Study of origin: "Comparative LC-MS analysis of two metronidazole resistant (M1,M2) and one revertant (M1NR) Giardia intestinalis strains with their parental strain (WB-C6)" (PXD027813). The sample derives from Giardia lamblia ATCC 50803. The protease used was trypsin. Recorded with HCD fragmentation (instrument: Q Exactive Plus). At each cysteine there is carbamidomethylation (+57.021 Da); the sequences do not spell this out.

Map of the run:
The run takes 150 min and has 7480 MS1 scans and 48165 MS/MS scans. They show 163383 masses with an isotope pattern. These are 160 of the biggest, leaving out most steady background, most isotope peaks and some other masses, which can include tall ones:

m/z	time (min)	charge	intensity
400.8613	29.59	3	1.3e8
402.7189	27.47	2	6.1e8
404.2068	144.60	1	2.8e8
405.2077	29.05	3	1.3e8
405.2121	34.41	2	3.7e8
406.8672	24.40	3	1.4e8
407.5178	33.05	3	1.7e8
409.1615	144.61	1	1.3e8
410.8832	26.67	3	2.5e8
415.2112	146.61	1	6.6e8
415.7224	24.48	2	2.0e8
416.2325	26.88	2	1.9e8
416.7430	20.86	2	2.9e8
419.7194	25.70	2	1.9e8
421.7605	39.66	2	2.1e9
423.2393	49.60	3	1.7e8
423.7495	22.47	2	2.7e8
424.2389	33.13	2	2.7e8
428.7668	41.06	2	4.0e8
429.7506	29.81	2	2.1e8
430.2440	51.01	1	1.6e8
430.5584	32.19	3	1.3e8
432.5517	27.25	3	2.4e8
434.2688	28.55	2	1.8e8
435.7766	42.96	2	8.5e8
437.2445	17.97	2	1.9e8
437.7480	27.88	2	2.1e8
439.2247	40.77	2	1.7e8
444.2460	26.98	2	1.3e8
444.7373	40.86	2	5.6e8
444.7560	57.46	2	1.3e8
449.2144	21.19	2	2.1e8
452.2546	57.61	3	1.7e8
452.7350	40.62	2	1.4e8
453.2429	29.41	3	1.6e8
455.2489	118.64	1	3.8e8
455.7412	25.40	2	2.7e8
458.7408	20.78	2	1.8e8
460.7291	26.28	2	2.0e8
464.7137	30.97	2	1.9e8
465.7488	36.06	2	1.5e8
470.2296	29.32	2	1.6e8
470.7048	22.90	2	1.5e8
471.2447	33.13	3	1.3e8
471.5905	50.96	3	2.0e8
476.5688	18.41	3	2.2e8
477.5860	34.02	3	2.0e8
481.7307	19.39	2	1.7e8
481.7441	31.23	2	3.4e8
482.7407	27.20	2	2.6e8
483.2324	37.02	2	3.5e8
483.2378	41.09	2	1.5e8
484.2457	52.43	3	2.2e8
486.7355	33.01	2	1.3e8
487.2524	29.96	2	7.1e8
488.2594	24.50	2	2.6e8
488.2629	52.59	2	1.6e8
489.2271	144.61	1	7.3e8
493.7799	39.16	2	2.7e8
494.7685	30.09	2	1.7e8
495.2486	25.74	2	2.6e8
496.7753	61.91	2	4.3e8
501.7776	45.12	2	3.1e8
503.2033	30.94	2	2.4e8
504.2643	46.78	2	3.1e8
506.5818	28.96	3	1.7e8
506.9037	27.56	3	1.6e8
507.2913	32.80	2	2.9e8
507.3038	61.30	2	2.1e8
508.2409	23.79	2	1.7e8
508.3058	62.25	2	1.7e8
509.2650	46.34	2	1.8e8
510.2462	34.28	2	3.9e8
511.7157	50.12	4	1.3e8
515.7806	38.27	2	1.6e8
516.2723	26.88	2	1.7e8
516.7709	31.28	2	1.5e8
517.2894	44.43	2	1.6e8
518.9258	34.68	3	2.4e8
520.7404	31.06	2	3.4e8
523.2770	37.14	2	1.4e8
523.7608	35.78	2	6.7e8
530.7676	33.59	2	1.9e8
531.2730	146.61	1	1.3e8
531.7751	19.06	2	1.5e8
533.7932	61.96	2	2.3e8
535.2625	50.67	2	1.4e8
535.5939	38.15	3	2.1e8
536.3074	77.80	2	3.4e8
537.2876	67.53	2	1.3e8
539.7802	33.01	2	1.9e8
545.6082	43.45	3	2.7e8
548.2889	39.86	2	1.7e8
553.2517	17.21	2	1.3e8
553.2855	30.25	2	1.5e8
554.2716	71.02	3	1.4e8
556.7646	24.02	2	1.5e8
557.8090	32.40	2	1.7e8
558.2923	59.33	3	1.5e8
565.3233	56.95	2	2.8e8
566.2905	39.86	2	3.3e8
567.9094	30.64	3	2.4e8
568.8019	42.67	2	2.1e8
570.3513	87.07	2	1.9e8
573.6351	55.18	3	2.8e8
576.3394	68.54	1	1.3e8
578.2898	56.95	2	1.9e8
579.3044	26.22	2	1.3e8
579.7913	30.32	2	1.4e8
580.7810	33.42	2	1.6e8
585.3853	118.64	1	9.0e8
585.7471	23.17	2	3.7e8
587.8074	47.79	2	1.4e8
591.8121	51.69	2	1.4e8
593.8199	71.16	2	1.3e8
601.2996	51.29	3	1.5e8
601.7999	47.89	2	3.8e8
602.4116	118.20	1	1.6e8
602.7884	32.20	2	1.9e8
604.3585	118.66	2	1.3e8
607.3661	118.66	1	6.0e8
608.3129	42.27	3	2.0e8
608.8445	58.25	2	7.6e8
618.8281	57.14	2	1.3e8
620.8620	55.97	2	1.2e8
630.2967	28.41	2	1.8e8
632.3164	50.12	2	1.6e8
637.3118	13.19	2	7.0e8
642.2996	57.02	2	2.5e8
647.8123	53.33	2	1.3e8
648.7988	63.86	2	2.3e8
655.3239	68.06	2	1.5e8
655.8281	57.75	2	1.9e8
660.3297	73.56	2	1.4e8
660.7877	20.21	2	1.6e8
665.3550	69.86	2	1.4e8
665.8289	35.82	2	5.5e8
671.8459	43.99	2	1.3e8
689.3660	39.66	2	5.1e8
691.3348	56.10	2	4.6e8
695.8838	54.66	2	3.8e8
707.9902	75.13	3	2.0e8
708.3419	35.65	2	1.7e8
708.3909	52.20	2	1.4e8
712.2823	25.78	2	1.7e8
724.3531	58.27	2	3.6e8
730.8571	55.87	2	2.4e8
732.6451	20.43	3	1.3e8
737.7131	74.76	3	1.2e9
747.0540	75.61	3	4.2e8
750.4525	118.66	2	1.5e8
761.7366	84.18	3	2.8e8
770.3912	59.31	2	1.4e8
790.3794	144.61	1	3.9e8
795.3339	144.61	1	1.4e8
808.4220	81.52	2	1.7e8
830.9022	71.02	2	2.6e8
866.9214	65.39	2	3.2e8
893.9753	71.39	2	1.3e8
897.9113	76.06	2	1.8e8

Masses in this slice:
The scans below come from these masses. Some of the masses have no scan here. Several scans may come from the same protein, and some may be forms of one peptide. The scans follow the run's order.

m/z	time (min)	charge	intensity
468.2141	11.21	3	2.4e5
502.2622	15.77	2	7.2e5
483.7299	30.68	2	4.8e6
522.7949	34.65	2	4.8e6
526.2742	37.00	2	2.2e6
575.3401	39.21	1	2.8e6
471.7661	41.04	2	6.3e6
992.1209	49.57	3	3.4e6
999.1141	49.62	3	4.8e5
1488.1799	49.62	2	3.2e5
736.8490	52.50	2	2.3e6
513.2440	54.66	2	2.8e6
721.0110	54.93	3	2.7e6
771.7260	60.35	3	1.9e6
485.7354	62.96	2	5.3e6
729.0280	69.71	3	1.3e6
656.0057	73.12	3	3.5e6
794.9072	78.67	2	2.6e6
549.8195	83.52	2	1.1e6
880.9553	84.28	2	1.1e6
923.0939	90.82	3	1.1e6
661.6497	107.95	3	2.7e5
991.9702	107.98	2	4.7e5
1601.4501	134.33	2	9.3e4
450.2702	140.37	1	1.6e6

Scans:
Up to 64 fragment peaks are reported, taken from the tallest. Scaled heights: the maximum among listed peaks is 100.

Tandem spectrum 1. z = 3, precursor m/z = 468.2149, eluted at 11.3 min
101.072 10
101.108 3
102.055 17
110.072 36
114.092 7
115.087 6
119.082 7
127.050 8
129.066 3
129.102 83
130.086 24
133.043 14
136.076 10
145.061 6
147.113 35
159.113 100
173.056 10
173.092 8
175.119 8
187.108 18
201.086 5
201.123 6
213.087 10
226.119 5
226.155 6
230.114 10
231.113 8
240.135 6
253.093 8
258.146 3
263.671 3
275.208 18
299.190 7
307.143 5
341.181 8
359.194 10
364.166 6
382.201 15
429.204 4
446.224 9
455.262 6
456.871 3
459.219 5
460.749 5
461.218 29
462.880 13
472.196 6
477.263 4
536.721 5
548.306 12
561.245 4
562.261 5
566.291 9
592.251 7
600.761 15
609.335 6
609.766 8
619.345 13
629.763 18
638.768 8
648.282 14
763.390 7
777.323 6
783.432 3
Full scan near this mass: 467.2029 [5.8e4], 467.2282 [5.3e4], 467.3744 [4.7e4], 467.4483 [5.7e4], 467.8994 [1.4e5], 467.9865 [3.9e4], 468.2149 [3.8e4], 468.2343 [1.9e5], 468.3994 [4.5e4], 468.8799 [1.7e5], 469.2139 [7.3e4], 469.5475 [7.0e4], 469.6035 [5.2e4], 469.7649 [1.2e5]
Peaks accounted for: none made
Potential peptides: no confident match
A peptide near this m/z would explain some peaks: TQKPVAESDSPDK, charge 3, m/z 467.90; its peaks: y1+ 147.11, b2+ 230.11, y3+ 359.19, y4+ 446.22, b4+ 455.26, y6+ 648.28, y7+ 777.32

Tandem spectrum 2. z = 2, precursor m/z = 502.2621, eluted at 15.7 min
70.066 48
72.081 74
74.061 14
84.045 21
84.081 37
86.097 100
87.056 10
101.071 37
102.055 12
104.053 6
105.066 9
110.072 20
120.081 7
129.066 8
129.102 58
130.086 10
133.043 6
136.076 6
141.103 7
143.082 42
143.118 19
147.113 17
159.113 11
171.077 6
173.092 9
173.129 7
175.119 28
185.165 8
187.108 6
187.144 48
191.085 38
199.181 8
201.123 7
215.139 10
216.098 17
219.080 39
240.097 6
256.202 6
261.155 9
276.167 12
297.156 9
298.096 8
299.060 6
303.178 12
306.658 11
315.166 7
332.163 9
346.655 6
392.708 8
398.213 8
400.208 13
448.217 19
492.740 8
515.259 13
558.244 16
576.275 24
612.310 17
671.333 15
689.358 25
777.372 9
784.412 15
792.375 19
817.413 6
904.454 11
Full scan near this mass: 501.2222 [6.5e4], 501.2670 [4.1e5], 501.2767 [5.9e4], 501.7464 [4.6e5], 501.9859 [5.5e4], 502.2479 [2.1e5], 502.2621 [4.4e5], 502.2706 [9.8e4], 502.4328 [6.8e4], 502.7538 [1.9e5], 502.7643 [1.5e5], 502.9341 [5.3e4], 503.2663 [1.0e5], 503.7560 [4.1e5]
Peaks accounted for:
175.12	y1+ +R
448.22	y4+ +SAD
576.28	y5+ +Q
689.36	y6+ +L
817.41	y7+ +Q
904.45	y8+ +S
187.11	b2+ +VS
315.17	b3+ +Q
216.10	y4-NH3++
400.21	y7-H2O++
297.16	b3-H2O+
159.11	a2+
72.08	imm. V
84.05	imm. Q-NH3
86.10	imm. L/I
101.07	imm. Q
Potential peptides:
- VSQLQSADR (firm)
Protein: 20S proteasome alpha subunit 1 (GL50803_0016924, A8BPD3)

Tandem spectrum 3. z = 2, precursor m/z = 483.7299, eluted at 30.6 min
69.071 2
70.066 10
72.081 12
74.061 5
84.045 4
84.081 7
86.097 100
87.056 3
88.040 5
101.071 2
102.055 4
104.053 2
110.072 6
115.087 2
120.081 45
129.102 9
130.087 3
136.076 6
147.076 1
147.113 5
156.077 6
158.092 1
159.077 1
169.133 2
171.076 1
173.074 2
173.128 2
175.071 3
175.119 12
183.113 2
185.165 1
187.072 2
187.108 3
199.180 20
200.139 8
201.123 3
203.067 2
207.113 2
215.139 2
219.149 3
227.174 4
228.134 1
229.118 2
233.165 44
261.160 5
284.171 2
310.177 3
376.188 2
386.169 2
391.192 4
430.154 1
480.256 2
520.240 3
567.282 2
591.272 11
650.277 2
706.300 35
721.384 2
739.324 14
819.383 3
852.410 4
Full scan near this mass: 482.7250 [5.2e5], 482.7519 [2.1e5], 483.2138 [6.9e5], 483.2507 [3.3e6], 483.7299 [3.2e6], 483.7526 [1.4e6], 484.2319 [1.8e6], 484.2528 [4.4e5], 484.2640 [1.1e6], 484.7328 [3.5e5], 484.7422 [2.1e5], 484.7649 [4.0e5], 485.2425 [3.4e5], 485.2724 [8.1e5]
Peaks accounted for:
175.12	y1+ +R
391.19	y3+ +TD
520.24	y4+ +E
591.27	y5+ +A
706.30	y6+ +D
819.38	y7+ +I
261.16	b2+ +FI
376.19	b3+ +D
158.09	y1-NH3+
233.17	a2+
159.08	int(DA-CO)
187.07	int(DA)
201.12	int(ID-CO)
229.12	int(ID)
74.06	imm. T
84.05	imm. E-H2O
86.10	imm. L/I
88.04	imm. D
102.06	imm. E
120.08	imm. F
Potential peptides:
- FIDAETDR (firm)
Protein: ATP synthase subunit E family protein (GL50803_0013603, A8BBC1)

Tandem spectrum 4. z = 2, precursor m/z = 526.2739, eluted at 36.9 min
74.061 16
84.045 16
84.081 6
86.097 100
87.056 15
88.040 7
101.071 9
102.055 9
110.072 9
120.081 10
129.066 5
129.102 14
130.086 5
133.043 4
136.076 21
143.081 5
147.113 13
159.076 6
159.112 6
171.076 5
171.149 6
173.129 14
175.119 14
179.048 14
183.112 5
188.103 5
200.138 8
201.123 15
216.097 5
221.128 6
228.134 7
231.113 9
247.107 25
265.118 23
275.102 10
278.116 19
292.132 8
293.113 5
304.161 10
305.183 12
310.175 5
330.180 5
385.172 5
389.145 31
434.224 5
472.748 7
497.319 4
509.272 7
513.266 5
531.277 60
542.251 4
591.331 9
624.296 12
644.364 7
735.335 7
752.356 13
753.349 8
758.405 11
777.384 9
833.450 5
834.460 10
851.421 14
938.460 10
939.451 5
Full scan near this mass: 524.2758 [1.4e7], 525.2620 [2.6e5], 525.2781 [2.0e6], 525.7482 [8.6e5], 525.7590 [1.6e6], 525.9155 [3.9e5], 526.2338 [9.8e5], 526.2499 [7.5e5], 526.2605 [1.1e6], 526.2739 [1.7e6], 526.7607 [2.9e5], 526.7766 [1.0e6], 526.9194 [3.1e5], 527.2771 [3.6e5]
Peaks accounted for:
147.11	y1+ +K
310.18	y2+ +Y
509.27	y4+ +AQ
624.30	y5+ +D
752.36	y6+ +Q
851.42	y7+ +V
938.46	y8+ +S
201.12	b2+ +LS
129.10	y1-H2O+
130.09	y1-NH3+
735.34	y6-NH3+
183.11	b2-H2O+
173.13	a2+
84.05	imm. Q-NH3
84.08	imm. K-NH3
86.10	imm. L/I
88.04	imm. D
101.07	imm. Q
136.08	imm. Y
Potential peptides:
- LSVQDAQYK (firm)
Protein: ATP synthase subunit E family protein (GL50803_0013603, A8BBC1)
Probably mixed in: EYNLPEGTK, charge 2, m/z 525.76; its peaks: b2+ 293.11, y3+ 305.18, y4+ 434.22, y5+ 531.28, y6+ 644.36, y7+ 758.41

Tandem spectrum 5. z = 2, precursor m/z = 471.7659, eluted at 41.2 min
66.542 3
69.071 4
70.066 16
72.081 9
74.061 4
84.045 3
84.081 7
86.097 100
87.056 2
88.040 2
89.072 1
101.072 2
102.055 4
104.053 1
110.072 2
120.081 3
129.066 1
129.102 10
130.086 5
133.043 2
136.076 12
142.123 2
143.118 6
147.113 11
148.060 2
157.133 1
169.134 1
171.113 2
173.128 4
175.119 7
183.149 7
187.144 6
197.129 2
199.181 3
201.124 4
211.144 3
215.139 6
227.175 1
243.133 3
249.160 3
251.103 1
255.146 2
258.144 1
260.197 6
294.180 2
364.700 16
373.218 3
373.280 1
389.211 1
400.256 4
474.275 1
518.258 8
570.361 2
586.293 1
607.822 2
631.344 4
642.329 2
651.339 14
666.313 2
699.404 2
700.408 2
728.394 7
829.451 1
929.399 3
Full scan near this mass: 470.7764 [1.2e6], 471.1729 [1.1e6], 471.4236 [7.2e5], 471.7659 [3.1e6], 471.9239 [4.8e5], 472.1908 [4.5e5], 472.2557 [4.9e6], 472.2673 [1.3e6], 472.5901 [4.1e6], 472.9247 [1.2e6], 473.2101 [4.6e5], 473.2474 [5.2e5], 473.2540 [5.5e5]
Peaks accounted for:
175.12	y1+ +R
389.21	y3+ +VD
518.26	y4+ +E
631.34	y5+ +I
728.39	y6+ +P
364.70	y6++
215.14	b2+ +LT
197.13	b2-H2O+
294.18	b3-H2O+
187.14	a2+
183.15	int(PI-CO)
211.14	int(PI)
243.13	int(IE)
70.07	imm. P
72.08	imm. V
74.06	imm. T
84.05	imm. E-H2O
86.10	imm. L/I
88.04	imm. D
102.06	imm. E
Potential peptides:
- LTPIEVDR (firm)
Protein: 20S proteasome alpha subunit 1 (GL50803_0016924, A8BPD3)

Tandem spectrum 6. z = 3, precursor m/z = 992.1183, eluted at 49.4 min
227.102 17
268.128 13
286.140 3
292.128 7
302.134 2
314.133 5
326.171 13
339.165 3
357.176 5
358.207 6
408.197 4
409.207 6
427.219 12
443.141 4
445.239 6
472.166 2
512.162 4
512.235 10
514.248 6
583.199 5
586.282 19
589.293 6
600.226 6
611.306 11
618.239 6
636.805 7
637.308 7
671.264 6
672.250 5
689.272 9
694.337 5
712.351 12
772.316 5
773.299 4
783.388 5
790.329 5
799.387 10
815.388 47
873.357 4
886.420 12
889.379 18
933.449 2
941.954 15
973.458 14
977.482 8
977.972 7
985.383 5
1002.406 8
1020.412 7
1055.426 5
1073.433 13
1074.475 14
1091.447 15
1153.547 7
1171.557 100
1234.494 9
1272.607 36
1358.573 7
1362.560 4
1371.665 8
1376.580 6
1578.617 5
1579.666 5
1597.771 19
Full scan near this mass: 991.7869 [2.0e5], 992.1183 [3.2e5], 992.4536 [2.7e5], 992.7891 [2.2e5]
Peaks accounted for:
358.21	y3+ +PNK
445.24	y4+ +S
589.29	y6+ +GS
815.39	y8+ +PE
408.20	y8++
886.42	y9+ +A
973.46	y10+ +S
1171.56	y12+ +PT
586.28	y12++
1272.61	y13+ +T
636.81	y13++
1371.67	y14+ +V
1597.77	y16+ +PE
799.39	y16++
941.95	y19++ +PTS
618.24	b6+
689.27	b7+ +A
1020.41	b10+ +TTE
1091.45	b11+ +A
1376.58	b14+ +PTS
1153.55	y12-H2O+
933.45	y19-NH3++
443.14	b4-NH3+
600.23	b6-H2O+
671.26	b7-H2O+
672.25	b7-NH3+
772.32	b8-H2O+
773.30	b8-NH3+
873.36	b9-H2O+
1002.41	b10-H2O+
1073.43	b11-H2O+
1358.57	b14-H2O+
227.10	int(PE)
268.13	int(PTS-H2O)
286.14	int(PTS)
302.13	int(TEA)
314.13	int(SPE)
326.17	int(PEV)
357.18	int(APTS)
427.22	int(PEVT)
512.24	int(PTSPE)
611.31	int(PTSPEV)
637.31	y13++ isotope
Potential peptides:
- QDDTSAATTEAPTSPEVTPTSAPEGSSPNK via the M+1 peak (firm)
Protein: Uncharacterized protein (GL50803_0017332, A0A644EYR3)

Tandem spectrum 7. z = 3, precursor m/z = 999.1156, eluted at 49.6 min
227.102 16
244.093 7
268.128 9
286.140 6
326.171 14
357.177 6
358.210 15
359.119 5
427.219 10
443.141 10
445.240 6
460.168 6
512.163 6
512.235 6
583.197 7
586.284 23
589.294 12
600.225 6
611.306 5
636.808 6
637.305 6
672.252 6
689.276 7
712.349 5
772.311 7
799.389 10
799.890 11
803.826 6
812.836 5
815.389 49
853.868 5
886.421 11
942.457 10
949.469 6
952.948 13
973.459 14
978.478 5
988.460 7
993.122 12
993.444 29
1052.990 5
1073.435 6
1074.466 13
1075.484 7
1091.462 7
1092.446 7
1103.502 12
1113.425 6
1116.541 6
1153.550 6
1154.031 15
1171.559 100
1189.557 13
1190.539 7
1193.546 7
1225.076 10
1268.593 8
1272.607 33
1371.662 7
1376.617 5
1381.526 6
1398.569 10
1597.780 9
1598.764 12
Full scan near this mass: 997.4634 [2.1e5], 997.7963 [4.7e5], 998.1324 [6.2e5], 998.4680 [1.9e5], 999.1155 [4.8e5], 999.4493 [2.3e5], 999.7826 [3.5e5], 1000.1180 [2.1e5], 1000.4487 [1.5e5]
Peaks accounted for: none made
Potential peptides: no confident match

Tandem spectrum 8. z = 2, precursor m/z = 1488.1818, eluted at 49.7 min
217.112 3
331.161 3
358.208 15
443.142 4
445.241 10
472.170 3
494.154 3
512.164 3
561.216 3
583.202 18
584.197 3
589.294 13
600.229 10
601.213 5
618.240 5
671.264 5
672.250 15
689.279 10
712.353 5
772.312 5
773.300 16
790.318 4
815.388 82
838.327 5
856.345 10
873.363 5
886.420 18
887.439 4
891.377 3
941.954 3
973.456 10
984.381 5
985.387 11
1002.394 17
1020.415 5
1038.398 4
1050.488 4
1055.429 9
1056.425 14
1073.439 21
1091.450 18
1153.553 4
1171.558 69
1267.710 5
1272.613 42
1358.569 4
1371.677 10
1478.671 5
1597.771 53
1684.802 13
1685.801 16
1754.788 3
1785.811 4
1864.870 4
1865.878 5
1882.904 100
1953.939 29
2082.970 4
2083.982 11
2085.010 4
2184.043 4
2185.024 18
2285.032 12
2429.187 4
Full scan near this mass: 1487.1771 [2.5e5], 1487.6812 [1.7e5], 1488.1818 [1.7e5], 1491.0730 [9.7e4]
Peaks accounted for:
358.21	y3+ +PNK
445.24	y4+ +S
589.29	y6+ +GS
815.39	y8+ +PE
886.42	y9+ +A
973.46	y10+ +S
1171.56	y12+ +PT
1272.61	y13+ +T
1371.68	y14+ +V
1597.77	y16+ +PE
1684.80	y17+ +S
1882.90	y19+ +PT
941.95	y19++
1953.94	y20+ +A
2082.97	y21+ +E
2184.04	y22+ +T
618.24	b6+
689.28	b7+ +A
790.32	b8+ +T
891.38	b9+ +T
1020.42	b10+ +E
1091.45	b11+ +A
1153.55	y12-H2O+
1865.88	y19-NH3+
443.14	b4-NH3+
600.23	b6-H2O+
601.21	b6-NH3+
671.26	b7-H2O+
672.25	b7-NH3+
772.31	b8-H2O+
773.30	b8-NH3+
873.36	b9-H2O+
1002.39	b10-H2O+
1073.44	b11-H2O+
1358.57	b14-H2O+
1478.67	parent-NH3++
331.16	int(TSAA)
1685.80	y17+ isotope
2083.98	y21+ isotope
Potential peptides:
- QDDTSAATTEAPTSPEVTPTSAPEGSSPNK via the M+2 peak (firm)
Protein: Uncharacterized protein (GL50803_0017332, A0A644EYR3)

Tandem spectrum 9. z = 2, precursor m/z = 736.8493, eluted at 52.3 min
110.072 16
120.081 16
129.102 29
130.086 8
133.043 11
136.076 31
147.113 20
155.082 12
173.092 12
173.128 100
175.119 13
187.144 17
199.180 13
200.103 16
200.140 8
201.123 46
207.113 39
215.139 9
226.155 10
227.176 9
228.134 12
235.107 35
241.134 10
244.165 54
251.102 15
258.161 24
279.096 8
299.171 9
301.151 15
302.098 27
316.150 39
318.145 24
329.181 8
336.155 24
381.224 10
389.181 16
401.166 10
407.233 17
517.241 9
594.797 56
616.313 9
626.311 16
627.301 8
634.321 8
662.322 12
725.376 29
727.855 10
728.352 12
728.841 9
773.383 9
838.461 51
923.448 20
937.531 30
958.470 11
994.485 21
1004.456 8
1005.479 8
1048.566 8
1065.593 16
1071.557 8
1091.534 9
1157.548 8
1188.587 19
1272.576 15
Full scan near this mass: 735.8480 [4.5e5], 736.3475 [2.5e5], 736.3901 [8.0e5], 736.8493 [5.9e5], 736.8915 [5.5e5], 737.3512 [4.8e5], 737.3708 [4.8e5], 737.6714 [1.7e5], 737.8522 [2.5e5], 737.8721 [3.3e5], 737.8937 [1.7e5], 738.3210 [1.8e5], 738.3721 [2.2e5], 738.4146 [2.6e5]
Peaks accounted for:
147.11	y1+ +K
244.17	y2+ +P
407.23	y3+ +Y
923.45	y8+
994.49	y9+ +A
1157.55	y10+ +Y
1272.58	y11+ +D
201.12	b2+ +SL
316.15	b3+ +D
129.10	y1-H2O+
130.09	y1-NH3+
226.16	y2-H2O+
173.13	a2+
136.08	imm. Y
Potential peptides:
- SLDYASNESVYPK (firm)
Protein: Uncharacterized protein (GL50803_0017332, A0A644EYR3)

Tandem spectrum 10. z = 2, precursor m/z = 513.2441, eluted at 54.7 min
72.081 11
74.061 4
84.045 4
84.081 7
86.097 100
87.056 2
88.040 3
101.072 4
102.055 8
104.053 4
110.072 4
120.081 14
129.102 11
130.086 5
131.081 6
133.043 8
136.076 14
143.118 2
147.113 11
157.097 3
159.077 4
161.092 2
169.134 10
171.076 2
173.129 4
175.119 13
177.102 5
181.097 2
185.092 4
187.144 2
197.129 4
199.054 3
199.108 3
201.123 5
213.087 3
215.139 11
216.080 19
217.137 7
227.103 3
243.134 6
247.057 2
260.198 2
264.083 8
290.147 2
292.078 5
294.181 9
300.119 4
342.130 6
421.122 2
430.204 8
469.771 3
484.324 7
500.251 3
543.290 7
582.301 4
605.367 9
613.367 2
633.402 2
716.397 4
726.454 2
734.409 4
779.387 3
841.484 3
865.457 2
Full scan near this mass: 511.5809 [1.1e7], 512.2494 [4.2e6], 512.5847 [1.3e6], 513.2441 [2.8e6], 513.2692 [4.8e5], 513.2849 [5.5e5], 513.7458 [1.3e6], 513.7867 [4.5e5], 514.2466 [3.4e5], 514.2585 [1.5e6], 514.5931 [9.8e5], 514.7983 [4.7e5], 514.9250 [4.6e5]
Peaks accounted for:
147.11	y1+ +K
294.18	y2+ +F
605.37	y5+ +PTI
734.41	y6+ +E
865.46	y7+ +M
292.08	b2+ +CM
421.12	b3+ +E
129.10	y1-H2O+
130.09	y1-NH3+
716.40	y6-H2O+
133.04	a1+
264.08	a2+
181.10	int(PT-H2O)
187.14	int(TI-CO)
197.13	int(TI-H2O)
199.11	int(PT)
215.14	int(TI)
227.10	int(EP)
74.06	imm. T
84.05	imm. E-H2O
84.08	imm. K-NH3
86.10	imm. L/I
102.06	imm. E
104.05	imm. M
120.08	imm. F
Potential peptides:
- CMEPTIFK (firm)
Protein: ATP synthase subunit E family protein (GL50803_0013603, A8BBC1)

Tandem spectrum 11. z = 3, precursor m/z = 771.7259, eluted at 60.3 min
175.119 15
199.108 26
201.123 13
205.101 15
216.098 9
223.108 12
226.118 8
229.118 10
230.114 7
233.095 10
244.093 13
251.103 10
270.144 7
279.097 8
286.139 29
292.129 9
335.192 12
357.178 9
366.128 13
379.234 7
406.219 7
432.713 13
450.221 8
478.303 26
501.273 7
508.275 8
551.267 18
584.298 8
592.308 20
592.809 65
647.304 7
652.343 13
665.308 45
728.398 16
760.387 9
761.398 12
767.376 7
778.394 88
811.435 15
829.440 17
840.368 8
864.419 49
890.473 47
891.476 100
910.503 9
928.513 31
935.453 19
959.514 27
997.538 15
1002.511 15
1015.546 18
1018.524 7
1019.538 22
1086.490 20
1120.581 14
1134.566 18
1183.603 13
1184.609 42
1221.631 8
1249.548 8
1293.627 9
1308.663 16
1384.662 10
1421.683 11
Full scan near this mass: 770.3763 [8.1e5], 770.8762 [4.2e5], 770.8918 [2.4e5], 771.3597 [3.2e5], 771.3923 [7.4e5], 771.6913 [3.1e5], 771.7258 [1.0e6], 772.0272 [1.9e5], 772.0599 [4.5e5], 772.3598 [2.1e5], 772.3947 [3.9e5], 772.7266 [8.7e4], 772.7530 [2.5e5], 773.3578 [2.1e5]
Peaks accounted for:
335.19	y3+ +TSK
450.22	y4+ +D
551.27	y5+ +T
665.31	y6+ +N
778.39	y7+ +L
891.48	y8+ +I
1019.54	y9+ +Q
1134.57	y10+ +D
1384.66	y12+ +SY
728.40	b7+
829.44	b8+ +T
928.51	b9+ +V
1015.55	b10+ +S
508.28	b10++
1293.63	b12+ +YD
1421.68	b13+ +Q
647.30	y6-H2O+
760.39	y7-H2O+
1002.51	y9-NH3+
501.27	y9-H2O++
270.14	b5-NH3++
811.44	b8-H2O+
406.22	b8-H2O++
910.50	b9-H2O+
997.54	b10-H2O+
201.12	int(TV)
216.10	int(NT)
223.11	int(SY-CO)
230.11	int(QT)
244.09	int(DQ)
251.10	int(SY)
279.10	int(YD)
357.18	int(DQI)
366.13	int(SYD)
761.40	y7-H2O+ isotope
Potential peptides:
- KVAEQTATVSYDQILNTDTSK via the M+1 peak (firm)
Protein: ATP synthase subunit E family protein (GL50803_0013603, A8BBC1)

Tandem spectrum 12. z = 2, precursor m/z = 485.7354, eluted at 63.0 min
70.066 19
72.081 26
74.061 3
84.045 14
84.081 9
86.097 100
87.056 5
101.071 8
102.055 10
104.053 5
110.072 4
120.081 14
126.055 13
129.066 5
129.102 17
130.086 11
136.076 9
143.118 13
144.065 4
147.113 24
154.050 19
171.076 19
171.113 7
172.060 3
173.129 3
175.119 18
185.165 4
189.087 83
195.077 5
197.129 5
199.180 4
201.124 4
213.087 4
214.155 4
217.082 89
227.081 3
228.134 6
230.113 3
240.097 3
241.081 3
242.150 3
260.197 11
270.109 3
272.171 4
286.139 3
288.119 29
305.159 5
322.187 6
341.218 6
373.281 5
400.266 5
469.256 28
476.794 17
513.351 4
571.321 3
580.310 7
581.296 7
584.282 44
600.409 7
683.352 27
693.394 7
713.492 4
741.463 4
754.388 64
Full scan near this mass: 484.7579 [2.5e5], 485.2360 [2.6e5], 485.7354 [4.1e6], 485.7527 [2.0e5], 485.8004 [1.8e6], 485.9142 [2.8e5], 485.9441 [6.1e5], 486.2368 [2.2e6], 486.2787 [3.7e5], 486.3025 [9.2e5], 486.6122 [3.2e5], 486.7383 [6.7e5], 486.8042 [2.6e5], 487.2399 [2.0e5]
Peaks accounted for:
175.12	y1+ +R
322.19	y2+ +F
469.26	y3+ +F
584.28	y4+ +D
683.35	y5+ +V
754.39	y6+ +A
217.08	b2+ +SE
288.12	b3+ +A
305.16	y2-NH3+
270.11	b3-H2O+
189.09	a2+
143.12	int(AV-CO)
171.11	int(AV)
286.14	int(AVD)
72.08	imm. V
84.05	imm. E-H2O
102.06	imm. E
120.08	imm. F
Potential peptides:
- SEAVDFFR (firm)
Protein: 20S proteasome alpha subunit 1 (GL50803_0016924, A8BPD3)

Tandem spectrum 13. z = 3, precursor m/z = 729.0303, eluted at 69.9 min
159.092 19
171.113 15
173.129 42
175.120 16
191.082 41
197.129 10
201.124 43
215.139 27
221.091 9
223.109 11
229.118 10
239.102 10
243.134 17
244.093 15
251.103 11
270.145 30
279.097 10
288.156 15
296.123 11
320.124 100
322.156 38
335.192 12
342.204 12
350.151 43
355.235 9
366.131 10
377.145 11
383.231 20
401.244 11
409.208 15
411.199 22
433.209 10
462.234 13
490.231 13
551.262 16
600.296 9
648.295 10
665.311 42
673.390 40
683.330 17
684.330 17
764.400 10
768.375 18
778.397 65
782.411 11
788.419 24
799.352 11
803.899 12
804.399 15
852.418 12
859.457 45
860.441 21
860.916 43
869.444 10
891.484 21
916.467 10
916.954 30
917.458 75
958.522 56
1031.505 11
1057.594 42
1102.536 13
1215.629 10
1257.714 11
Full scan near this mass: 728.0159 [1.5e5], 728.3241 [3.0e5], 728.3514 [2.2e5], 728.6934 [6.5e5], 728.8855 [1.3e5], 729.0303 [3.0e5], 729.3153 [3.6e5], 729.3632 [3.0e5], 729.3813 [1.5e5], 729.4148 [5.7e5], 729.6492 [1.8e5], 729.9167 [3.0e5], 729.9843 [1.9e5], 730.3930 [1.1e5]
Peaks accounted for:
335.19	y3+ +TSK
551.26	y5+ +TD
665.31	y6+ +N
778.40	y7+ +L
891.48	y8+ +I
171.11	b2+ +VA
600.30	b6+
159.09	y3-H2O++
683.33	b7-H2O+
684.33	b7-NH3+
782.41	b8-H2O+
869.44	b9-H2O+
Potential peptides:
- VAEQTATVSYDQILNTDTSK via the M+1 peak (good)
Protein: ATP synthase subunit E family protein (GL50803_0013603, A8BBC1)

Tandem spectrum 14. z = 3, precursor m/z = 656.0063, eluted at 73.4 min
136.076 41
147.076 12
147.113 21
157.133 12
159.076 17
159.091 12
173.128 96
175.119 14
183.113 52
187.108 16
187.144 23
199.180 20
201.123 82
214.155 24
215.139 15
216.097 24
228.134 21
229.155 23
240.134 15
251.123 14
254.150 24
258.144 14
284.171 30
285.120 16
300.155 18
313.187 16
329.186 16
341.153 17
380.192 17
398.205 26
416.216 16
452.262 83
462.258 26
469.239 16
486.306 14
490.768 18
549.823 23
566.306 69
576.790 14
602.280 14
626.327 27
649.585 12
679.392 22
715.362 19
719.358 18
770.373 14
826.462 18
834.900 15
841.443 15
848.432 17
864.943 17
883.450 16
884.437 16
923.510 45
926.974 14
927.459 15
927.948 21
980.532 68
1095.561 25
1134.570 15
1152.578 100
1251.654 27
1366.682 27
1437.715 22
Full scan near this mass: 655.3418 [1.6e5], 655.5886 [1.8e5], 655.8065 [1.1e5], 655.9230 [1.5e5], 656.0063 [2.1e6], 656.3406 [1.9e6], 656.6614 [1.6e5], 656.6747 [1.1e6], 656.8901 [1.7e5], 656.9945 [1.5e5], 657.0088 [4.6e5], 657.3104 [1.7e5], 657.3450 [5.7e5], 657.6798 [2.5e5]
Peaks accounted for:
147.11	y1+ +K
284.17	y2+ +H
452.26	y4+ +PA
566.31	y5+ +N
679.39	y6+ +I
826.46	y7+ +F
923.51	y8+ +P
462.26	y8++
980.53	y9+ +G
490.77	y9++
1095.56	y10+ +D
1152.58	y11+ +G
576.79	y11++
1251.65	y12+ +V
626.33	y12++
1366.68	y13+ +D
1437.72	y14+ +A
719.36	y14++
883.45	y18++
926.97	y19++ +S
201.12	b2+ +IS
329.19	b4+ +AG
416.22	b5+ +S
715.36	b8+ +LAD
1134.57	y11-H2O+
183.11	b2-H2O+
254.15	b3-H2O+
398.21	b5-H2O+
173.13	a2+
159.08	int(SA)
216.10	int(SAG)
228.13	int(IN)
240.13	int(GSL-H2O)
258.14	int(GSL)
300.16	int(LAD)
Potential peptides:
- ISAGSLADVGDGPFINPAHK (firm)
Protein: Uncharacterized protein (GL50803_0017332, A0A644EYR3)

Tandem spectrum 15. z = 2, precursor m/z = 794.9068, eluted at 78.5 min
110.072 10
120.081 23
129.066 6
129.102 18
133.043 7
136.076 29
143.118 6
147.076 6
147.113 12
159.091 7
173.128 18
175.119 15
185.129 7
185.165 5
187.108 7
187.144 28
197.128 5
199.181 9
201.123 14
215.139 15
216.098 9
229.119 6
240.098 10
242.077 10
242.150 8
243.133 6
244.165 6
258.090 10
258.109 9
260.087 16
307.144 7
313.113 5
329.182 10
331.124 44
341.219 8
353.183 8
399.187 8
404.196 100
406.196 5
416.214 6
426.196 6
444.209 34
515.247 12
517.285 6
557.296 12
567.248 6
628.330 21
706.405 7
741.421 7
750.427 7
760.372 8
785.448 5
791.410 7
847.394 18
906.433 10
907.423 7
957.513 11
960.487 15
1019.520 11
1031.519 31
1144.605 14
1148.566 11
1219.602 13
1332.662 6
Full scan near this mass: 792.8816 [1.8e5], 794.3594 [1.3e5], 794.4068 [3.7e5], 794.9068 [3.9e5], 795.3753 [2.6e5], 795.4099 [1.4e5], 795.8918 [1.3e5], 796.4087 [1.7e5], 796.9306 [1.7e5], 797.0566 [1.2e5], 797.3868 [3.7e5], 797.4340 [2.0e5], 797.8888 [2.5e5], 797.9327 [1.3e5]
Peaks accounted for:
147.11	y1+ +K
307.14	y2+ +C
404.20	y3+ +P
517.29	y4+ +I
760.37	y6+ +DQ
847.39	y7+ +S
960.49	y8+ +I
1031.52	y9+ +A
1144.61	y10+ +I
260.09	b3+ +DSG
331.12	b4+ +A
444.21	b5+ +L
557.30	b6+ +I
628.33	b7+ +A
741.42	b8+ +I
129.10	y1-H2O+
242.08	b3-H2O+
313.11	b4-H2O+
426.20	b5-H2O+
416.21	a5+
129.07	int(GA)
173.13	int(IS-CO)
185.13	int(AL)
201.12	int(IS)
216.10	int(SGA)
242.15	int(QI)
258.09	int(PC)
329.18	int(SGAL)
133.04	imm. C(cam)
Potential peptides:
- DSGALIAISDQIPCK via the M+1 peak (firm)
Protein: ATP synthase subunit E family protein (GL50803_0013603, A8BBC1)

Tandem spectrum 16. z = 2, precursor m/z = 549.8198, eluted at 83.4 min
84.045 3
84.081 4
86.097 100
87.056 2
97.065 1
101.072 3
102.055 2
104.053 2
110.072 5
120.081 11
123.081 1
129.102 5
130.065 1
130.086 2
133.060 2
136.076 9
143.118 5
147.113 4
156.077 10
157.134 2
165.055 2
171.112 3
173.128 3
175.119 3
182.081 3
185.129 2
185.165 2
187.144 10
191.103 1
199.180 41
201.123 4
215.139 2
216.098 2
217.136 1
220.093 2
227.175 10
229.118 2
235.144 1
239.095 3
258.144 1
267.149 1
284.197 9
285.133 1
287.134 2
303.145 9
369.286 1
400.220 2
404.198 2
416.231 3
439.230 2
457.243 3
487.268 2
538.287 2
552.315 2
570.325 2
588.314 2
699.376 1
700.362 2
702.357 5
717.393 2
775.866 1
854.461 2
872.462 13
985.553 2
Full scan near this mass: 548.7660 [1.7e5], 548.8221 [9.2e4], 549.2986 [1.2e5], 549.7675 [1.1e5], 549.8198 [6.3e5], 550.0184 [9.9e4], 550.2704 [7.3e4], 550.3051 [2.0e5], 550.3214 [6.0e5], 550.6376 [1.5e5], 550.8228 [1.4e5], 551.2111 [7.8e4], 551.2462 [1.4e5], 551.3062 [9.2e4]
Peaks accounted for:
156.08	y1+ +H
303.15	y2+ +F
416.23	y3+ +L
487.27	y4+ +A
588.31	y5+ +T
702.36	y6+ +N
872.46	y8+ +GI
985.55	y9+ +I
227.18	b2+ +II
284.20	b3+ +G
285.13	y2-H2O+
199.18	a2+
143.12	int(IG-CO)
157.13	int(AL-CO)
171.11	int(IG)
185.13	int(AL)
216.10	int(NT)
287.13	int(NTA)
400.22	int(INTA)
86.10	imm. L/I
87.06	imm. N
110.07	imm. H
120.08	imm. F
Potential peptides:
- IIGINTALFH (firm)
Protein: Uncharacterized protein (GL50803_0017332, A0A644EYR3)

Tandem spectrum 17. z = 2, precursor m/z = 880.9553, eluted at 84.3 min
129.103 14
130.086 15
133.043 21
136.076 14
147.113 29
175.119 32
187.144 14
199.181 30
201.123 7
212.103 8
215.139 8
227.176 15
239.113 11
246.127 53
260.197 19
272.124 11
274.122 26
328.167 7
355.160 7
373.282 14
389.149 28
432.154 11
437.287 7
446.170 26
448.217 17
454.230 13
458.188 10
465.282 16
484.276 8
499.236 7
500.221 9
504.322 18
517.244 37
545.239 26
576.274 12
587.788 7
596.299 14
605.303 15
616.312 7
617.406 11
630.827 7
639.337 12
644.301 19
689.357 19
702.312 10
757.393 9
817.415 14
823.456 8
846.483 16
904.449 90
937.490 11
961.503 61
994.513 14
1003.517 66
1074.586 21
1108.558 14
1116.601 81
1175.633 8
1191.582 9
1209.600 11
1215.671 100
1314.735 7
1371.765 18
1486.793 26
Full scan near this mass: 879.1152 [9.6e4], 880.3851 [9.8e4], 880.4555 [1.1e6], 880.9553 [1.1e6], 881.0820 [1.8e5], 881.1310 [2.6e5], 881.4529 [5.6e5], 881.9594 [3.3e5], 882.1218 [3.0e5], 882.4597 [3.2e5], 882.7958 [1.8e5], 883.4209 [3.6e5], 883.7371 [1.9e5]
Peaks accounted for:
175.12	y1+ +R
448.22	y4+ +SAD
576.27	y5+ +Q
689.36	y6+ +L
817.42	y7+ +Q
904.45	y8+ +S
1003.52	y9+ +V
1116.60	y10+ +L
1215.67	y11+ +V
1314.74	y12+ +V
1371.77	y13+ +G
1486.79	y14+ +D
274.12	b2+ +CL
389.15	b3+ +D
446.17	b4+ +G
545.24	b5+ +V
757.39	b7+ +VL
133.04	a1+
246.13	a2+
517.24	a5+
272.12	int(DGV)
Potential peptides:
- CLDGVVLVSQLQSADR via the M+1 peak (firm)
Protein: 20S proteasome alpha subunit 1 (GL50803_0016924, A8BPD3)

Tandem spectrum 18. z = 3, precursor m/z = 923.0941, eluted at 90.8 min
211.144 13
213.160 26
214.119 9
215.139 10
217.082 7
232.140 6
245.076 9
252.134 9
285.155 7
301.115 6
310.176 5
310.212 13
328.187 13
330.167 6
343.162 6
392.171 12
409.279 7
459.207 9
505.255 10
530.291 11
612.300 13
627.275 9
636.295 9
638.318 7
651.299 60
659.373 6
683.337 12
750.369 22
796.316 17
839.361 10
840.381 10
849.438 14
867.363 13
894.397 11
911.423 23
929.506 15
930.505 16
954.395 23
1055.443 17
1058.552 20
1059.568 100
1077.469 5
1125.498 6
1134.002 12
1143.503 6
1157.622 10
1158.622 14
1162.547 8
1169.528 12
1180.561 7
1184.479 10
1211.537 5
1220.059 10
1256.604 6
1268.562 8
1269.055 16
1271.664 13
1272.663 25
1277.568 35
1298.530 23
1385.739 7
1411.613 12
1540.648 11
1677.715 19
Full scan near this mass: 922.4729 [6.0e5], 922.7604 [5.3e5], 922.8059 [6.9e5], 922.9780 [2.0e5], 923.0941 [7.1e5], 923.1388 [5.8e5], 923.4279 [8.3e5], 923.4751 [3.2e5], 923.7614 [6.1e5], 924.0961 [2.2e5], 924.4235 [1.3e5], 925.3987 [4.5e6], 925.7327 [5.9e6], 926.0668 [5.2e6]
Peaks accounted for:
232.14	y2+ +GR
392.17	y3+ +C
505.26	y4+ +I
636.30	y5+ +M
867.36	y7+ +AC
954.40	y8+ +S
1055.44	y9+ +T
1184.48	y10+ +E
1298.53	y11+ +N
1411.61	y12+ +I
1540.65	y13+ +E
1677.72	y14+ +H
839.36	y14++
1134.00	y19++
1169.53	y20++ +A
1277.57	y22++ +DT
213.16	b2+ +LV
328.19	b3+ +D
1125.50	y19-NH3++
1211.54	y21-NH3++
1268.56	y22-H2O++
1269.06	y22-NH3++
310.18	b3-H2O+
Potential peptides:
- LVDTANNTFIHEINETSACMICGR via the M+1 peak (firm)
Protein: 20S proteasome alpha subunit 1 (GL50803_0016924, A8BPD3)

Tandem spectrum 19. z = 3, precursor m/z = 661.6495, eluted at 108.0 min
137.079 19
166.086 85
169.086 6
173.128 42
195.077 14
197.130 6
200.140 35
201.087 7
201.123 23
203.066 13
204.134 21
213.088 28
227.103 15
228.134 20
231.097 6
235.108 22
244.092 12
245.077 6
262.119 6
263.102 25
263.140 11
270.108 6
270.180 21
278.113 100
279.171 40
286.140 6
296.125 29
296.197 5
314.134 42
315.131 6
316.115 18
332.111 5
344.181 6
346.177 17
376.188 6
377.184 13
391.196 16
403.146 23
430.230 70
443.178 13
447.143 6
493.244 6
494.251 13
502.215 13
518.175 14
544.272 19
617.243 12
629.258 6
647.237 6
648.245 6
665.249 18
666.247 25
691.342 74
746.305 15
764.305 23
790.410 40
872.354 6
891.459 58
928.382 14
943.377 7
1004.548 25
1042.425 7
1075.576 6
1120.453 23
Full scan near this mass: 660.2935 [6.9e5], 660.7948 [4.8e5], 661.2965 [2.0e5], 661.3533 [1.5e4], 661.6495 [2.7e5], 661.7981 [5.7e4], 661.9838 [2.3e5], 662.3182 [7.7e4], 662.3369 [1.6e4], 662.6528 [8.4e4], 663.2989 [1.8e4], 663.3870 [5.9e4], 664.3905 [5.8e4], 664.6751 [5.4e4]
Peaks accounted for:
204.13	y2+ +GK
430.23	y4+ +PE
544.27	y5+ +N
691.34	y6+ +F
346.18	y6++
790.41	y7+ +V
891.46	y8+ +T
1004.55	y9+ +L
1075.58	y10+ +A
231.10	b2+ +(ac)-ST
213.09	b2-H2O+
314.13	b3-H2O+
443.18	b4-H2O+
315.13	int(DQA)
Potential peptides:
- (ac)-STTEGFDQALTVFNPEGK (firm)
Protein: 20S proteasome alpha subunit 1 (GL50803_0016924, A8BPD3)

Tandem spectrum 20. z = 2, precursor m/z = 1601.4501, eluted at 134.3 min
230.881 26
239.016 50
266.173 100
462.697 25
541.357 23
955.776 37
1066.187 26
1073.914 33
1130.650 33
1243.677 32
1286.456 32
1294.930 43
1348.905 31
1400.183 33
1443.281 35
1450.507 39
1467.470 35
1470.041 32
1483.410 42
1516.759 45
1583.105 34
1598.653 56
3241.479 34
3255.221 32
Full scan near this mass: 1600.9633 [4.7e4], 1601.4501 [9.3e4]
Peaks accounted for: none made
Potential peptides: no peptide assigned

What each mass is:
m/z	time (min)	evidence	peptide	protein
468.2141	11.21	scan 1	not assigned	-
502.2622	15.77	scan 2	VSQLQSADR	20S proteasome alpha subunit 1 (A8BPD3)
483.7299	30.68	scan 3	FIDAETDR	ATP synthase subunit E family protein (A8BBC1)
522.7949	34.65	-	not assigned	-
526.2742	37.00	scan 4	LSVQDAQYK	ATP synthase subunit E family protein (A8BBC1)
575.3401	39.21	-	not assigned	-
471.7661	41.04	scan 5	LTPIEVDR	20S proteasome alpha subunit 1 (A8BPD3)
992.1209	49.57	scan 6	QDDTSAATTEAPTSPEVTPTSAPEGSSPNK via the M+1 peak	Uncharacterized protein (A0A644EYR3)
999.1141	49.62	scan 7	not assigned	-
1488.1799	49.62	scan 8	QDDTSAATTEAPTSPEVTPTSAPEGSSPNK via the M+2 peak	Uncharacterized protein (A0A644EYR3)
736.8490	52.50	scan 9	SLDYASNESVYPK	Uncharacterized protein (A0A644EYR3)
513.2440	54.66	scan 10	CMEPTIFK	ATP synthase subunit E family protein (A8BBC1)
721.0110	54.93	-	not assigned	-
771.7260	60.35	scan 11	KVAEQTATVSYDQILNTDTSK via the M+1 peak	ATP synthase subunit E family protein (A8BBC1)
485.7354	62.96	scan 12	SEAVDFFR	20S proteasome alpha subunit 1 (A8BPD3)
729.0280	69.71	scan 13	VAEQTATVSYDQILNTDTSK via the M+1 peak	ATP synthase subunit E family protein (A8BBC1)
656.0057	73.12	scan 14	ISAGSLADVGDGPFINPAHK	Uncharacterized protein (A0A644EYR3)
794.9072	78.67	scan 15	DSGALIAISDQIPCK via the M+1 peak	ATP synthase subunit E family protein (A8BBC1)
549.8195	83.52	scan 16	IIGINTALFH	Uncharacterized protein (A0A644EYR3)
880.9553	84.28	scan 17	CLDGVVLVSQLQSADR via the M+1 peak	20S proteasome alpha subunit 1 (A8BPD3)
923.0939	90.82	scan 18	LVDTANNTFIHEINETSACMICGR via the M+1 peak	20S proteasome alpha subunit 1 (A8BPD3)
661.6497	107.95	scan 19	(ac)-STTEGFDQALTVFNPEGK	20S proteasome alpha subunit 1 (A8BPD3)
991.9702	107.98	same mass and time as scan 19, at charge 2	(ac)-STTEGFDQALTVFNPEGK	20S proteasome alpha subunit 1 (A8BPD3)
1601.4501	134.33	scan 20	not assigned	-
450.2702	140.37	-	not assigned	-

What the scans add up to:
- Scans 2, 5, 12, 17, 18 and 19: 6 peptides of 20S proteasome alpha subunit 1 (GL50803_0016924, A8BPD3). These scans cover residues 2-19, 42-81, 94-101 and 230-237 of its 247 residues.
- Scans 3, 4, 10, 11, 13 and 15: 6 peptides of ATP synthase subunit E family protein (GL50803_0013603, A8BBC1). These scans cover residues 11-18, 25-45, 74-82, 133-147 and 188-195 of its 207 residues.
- Scans 6, 8, 9, 14 and 16: 4 peptides of Uncharacterized protein (GL50803_0017332, A0A644EYR3). These scans cover residues 1172-1181, 1260-1272, 1314-1333 and 1432-1461 of its 1649 residues.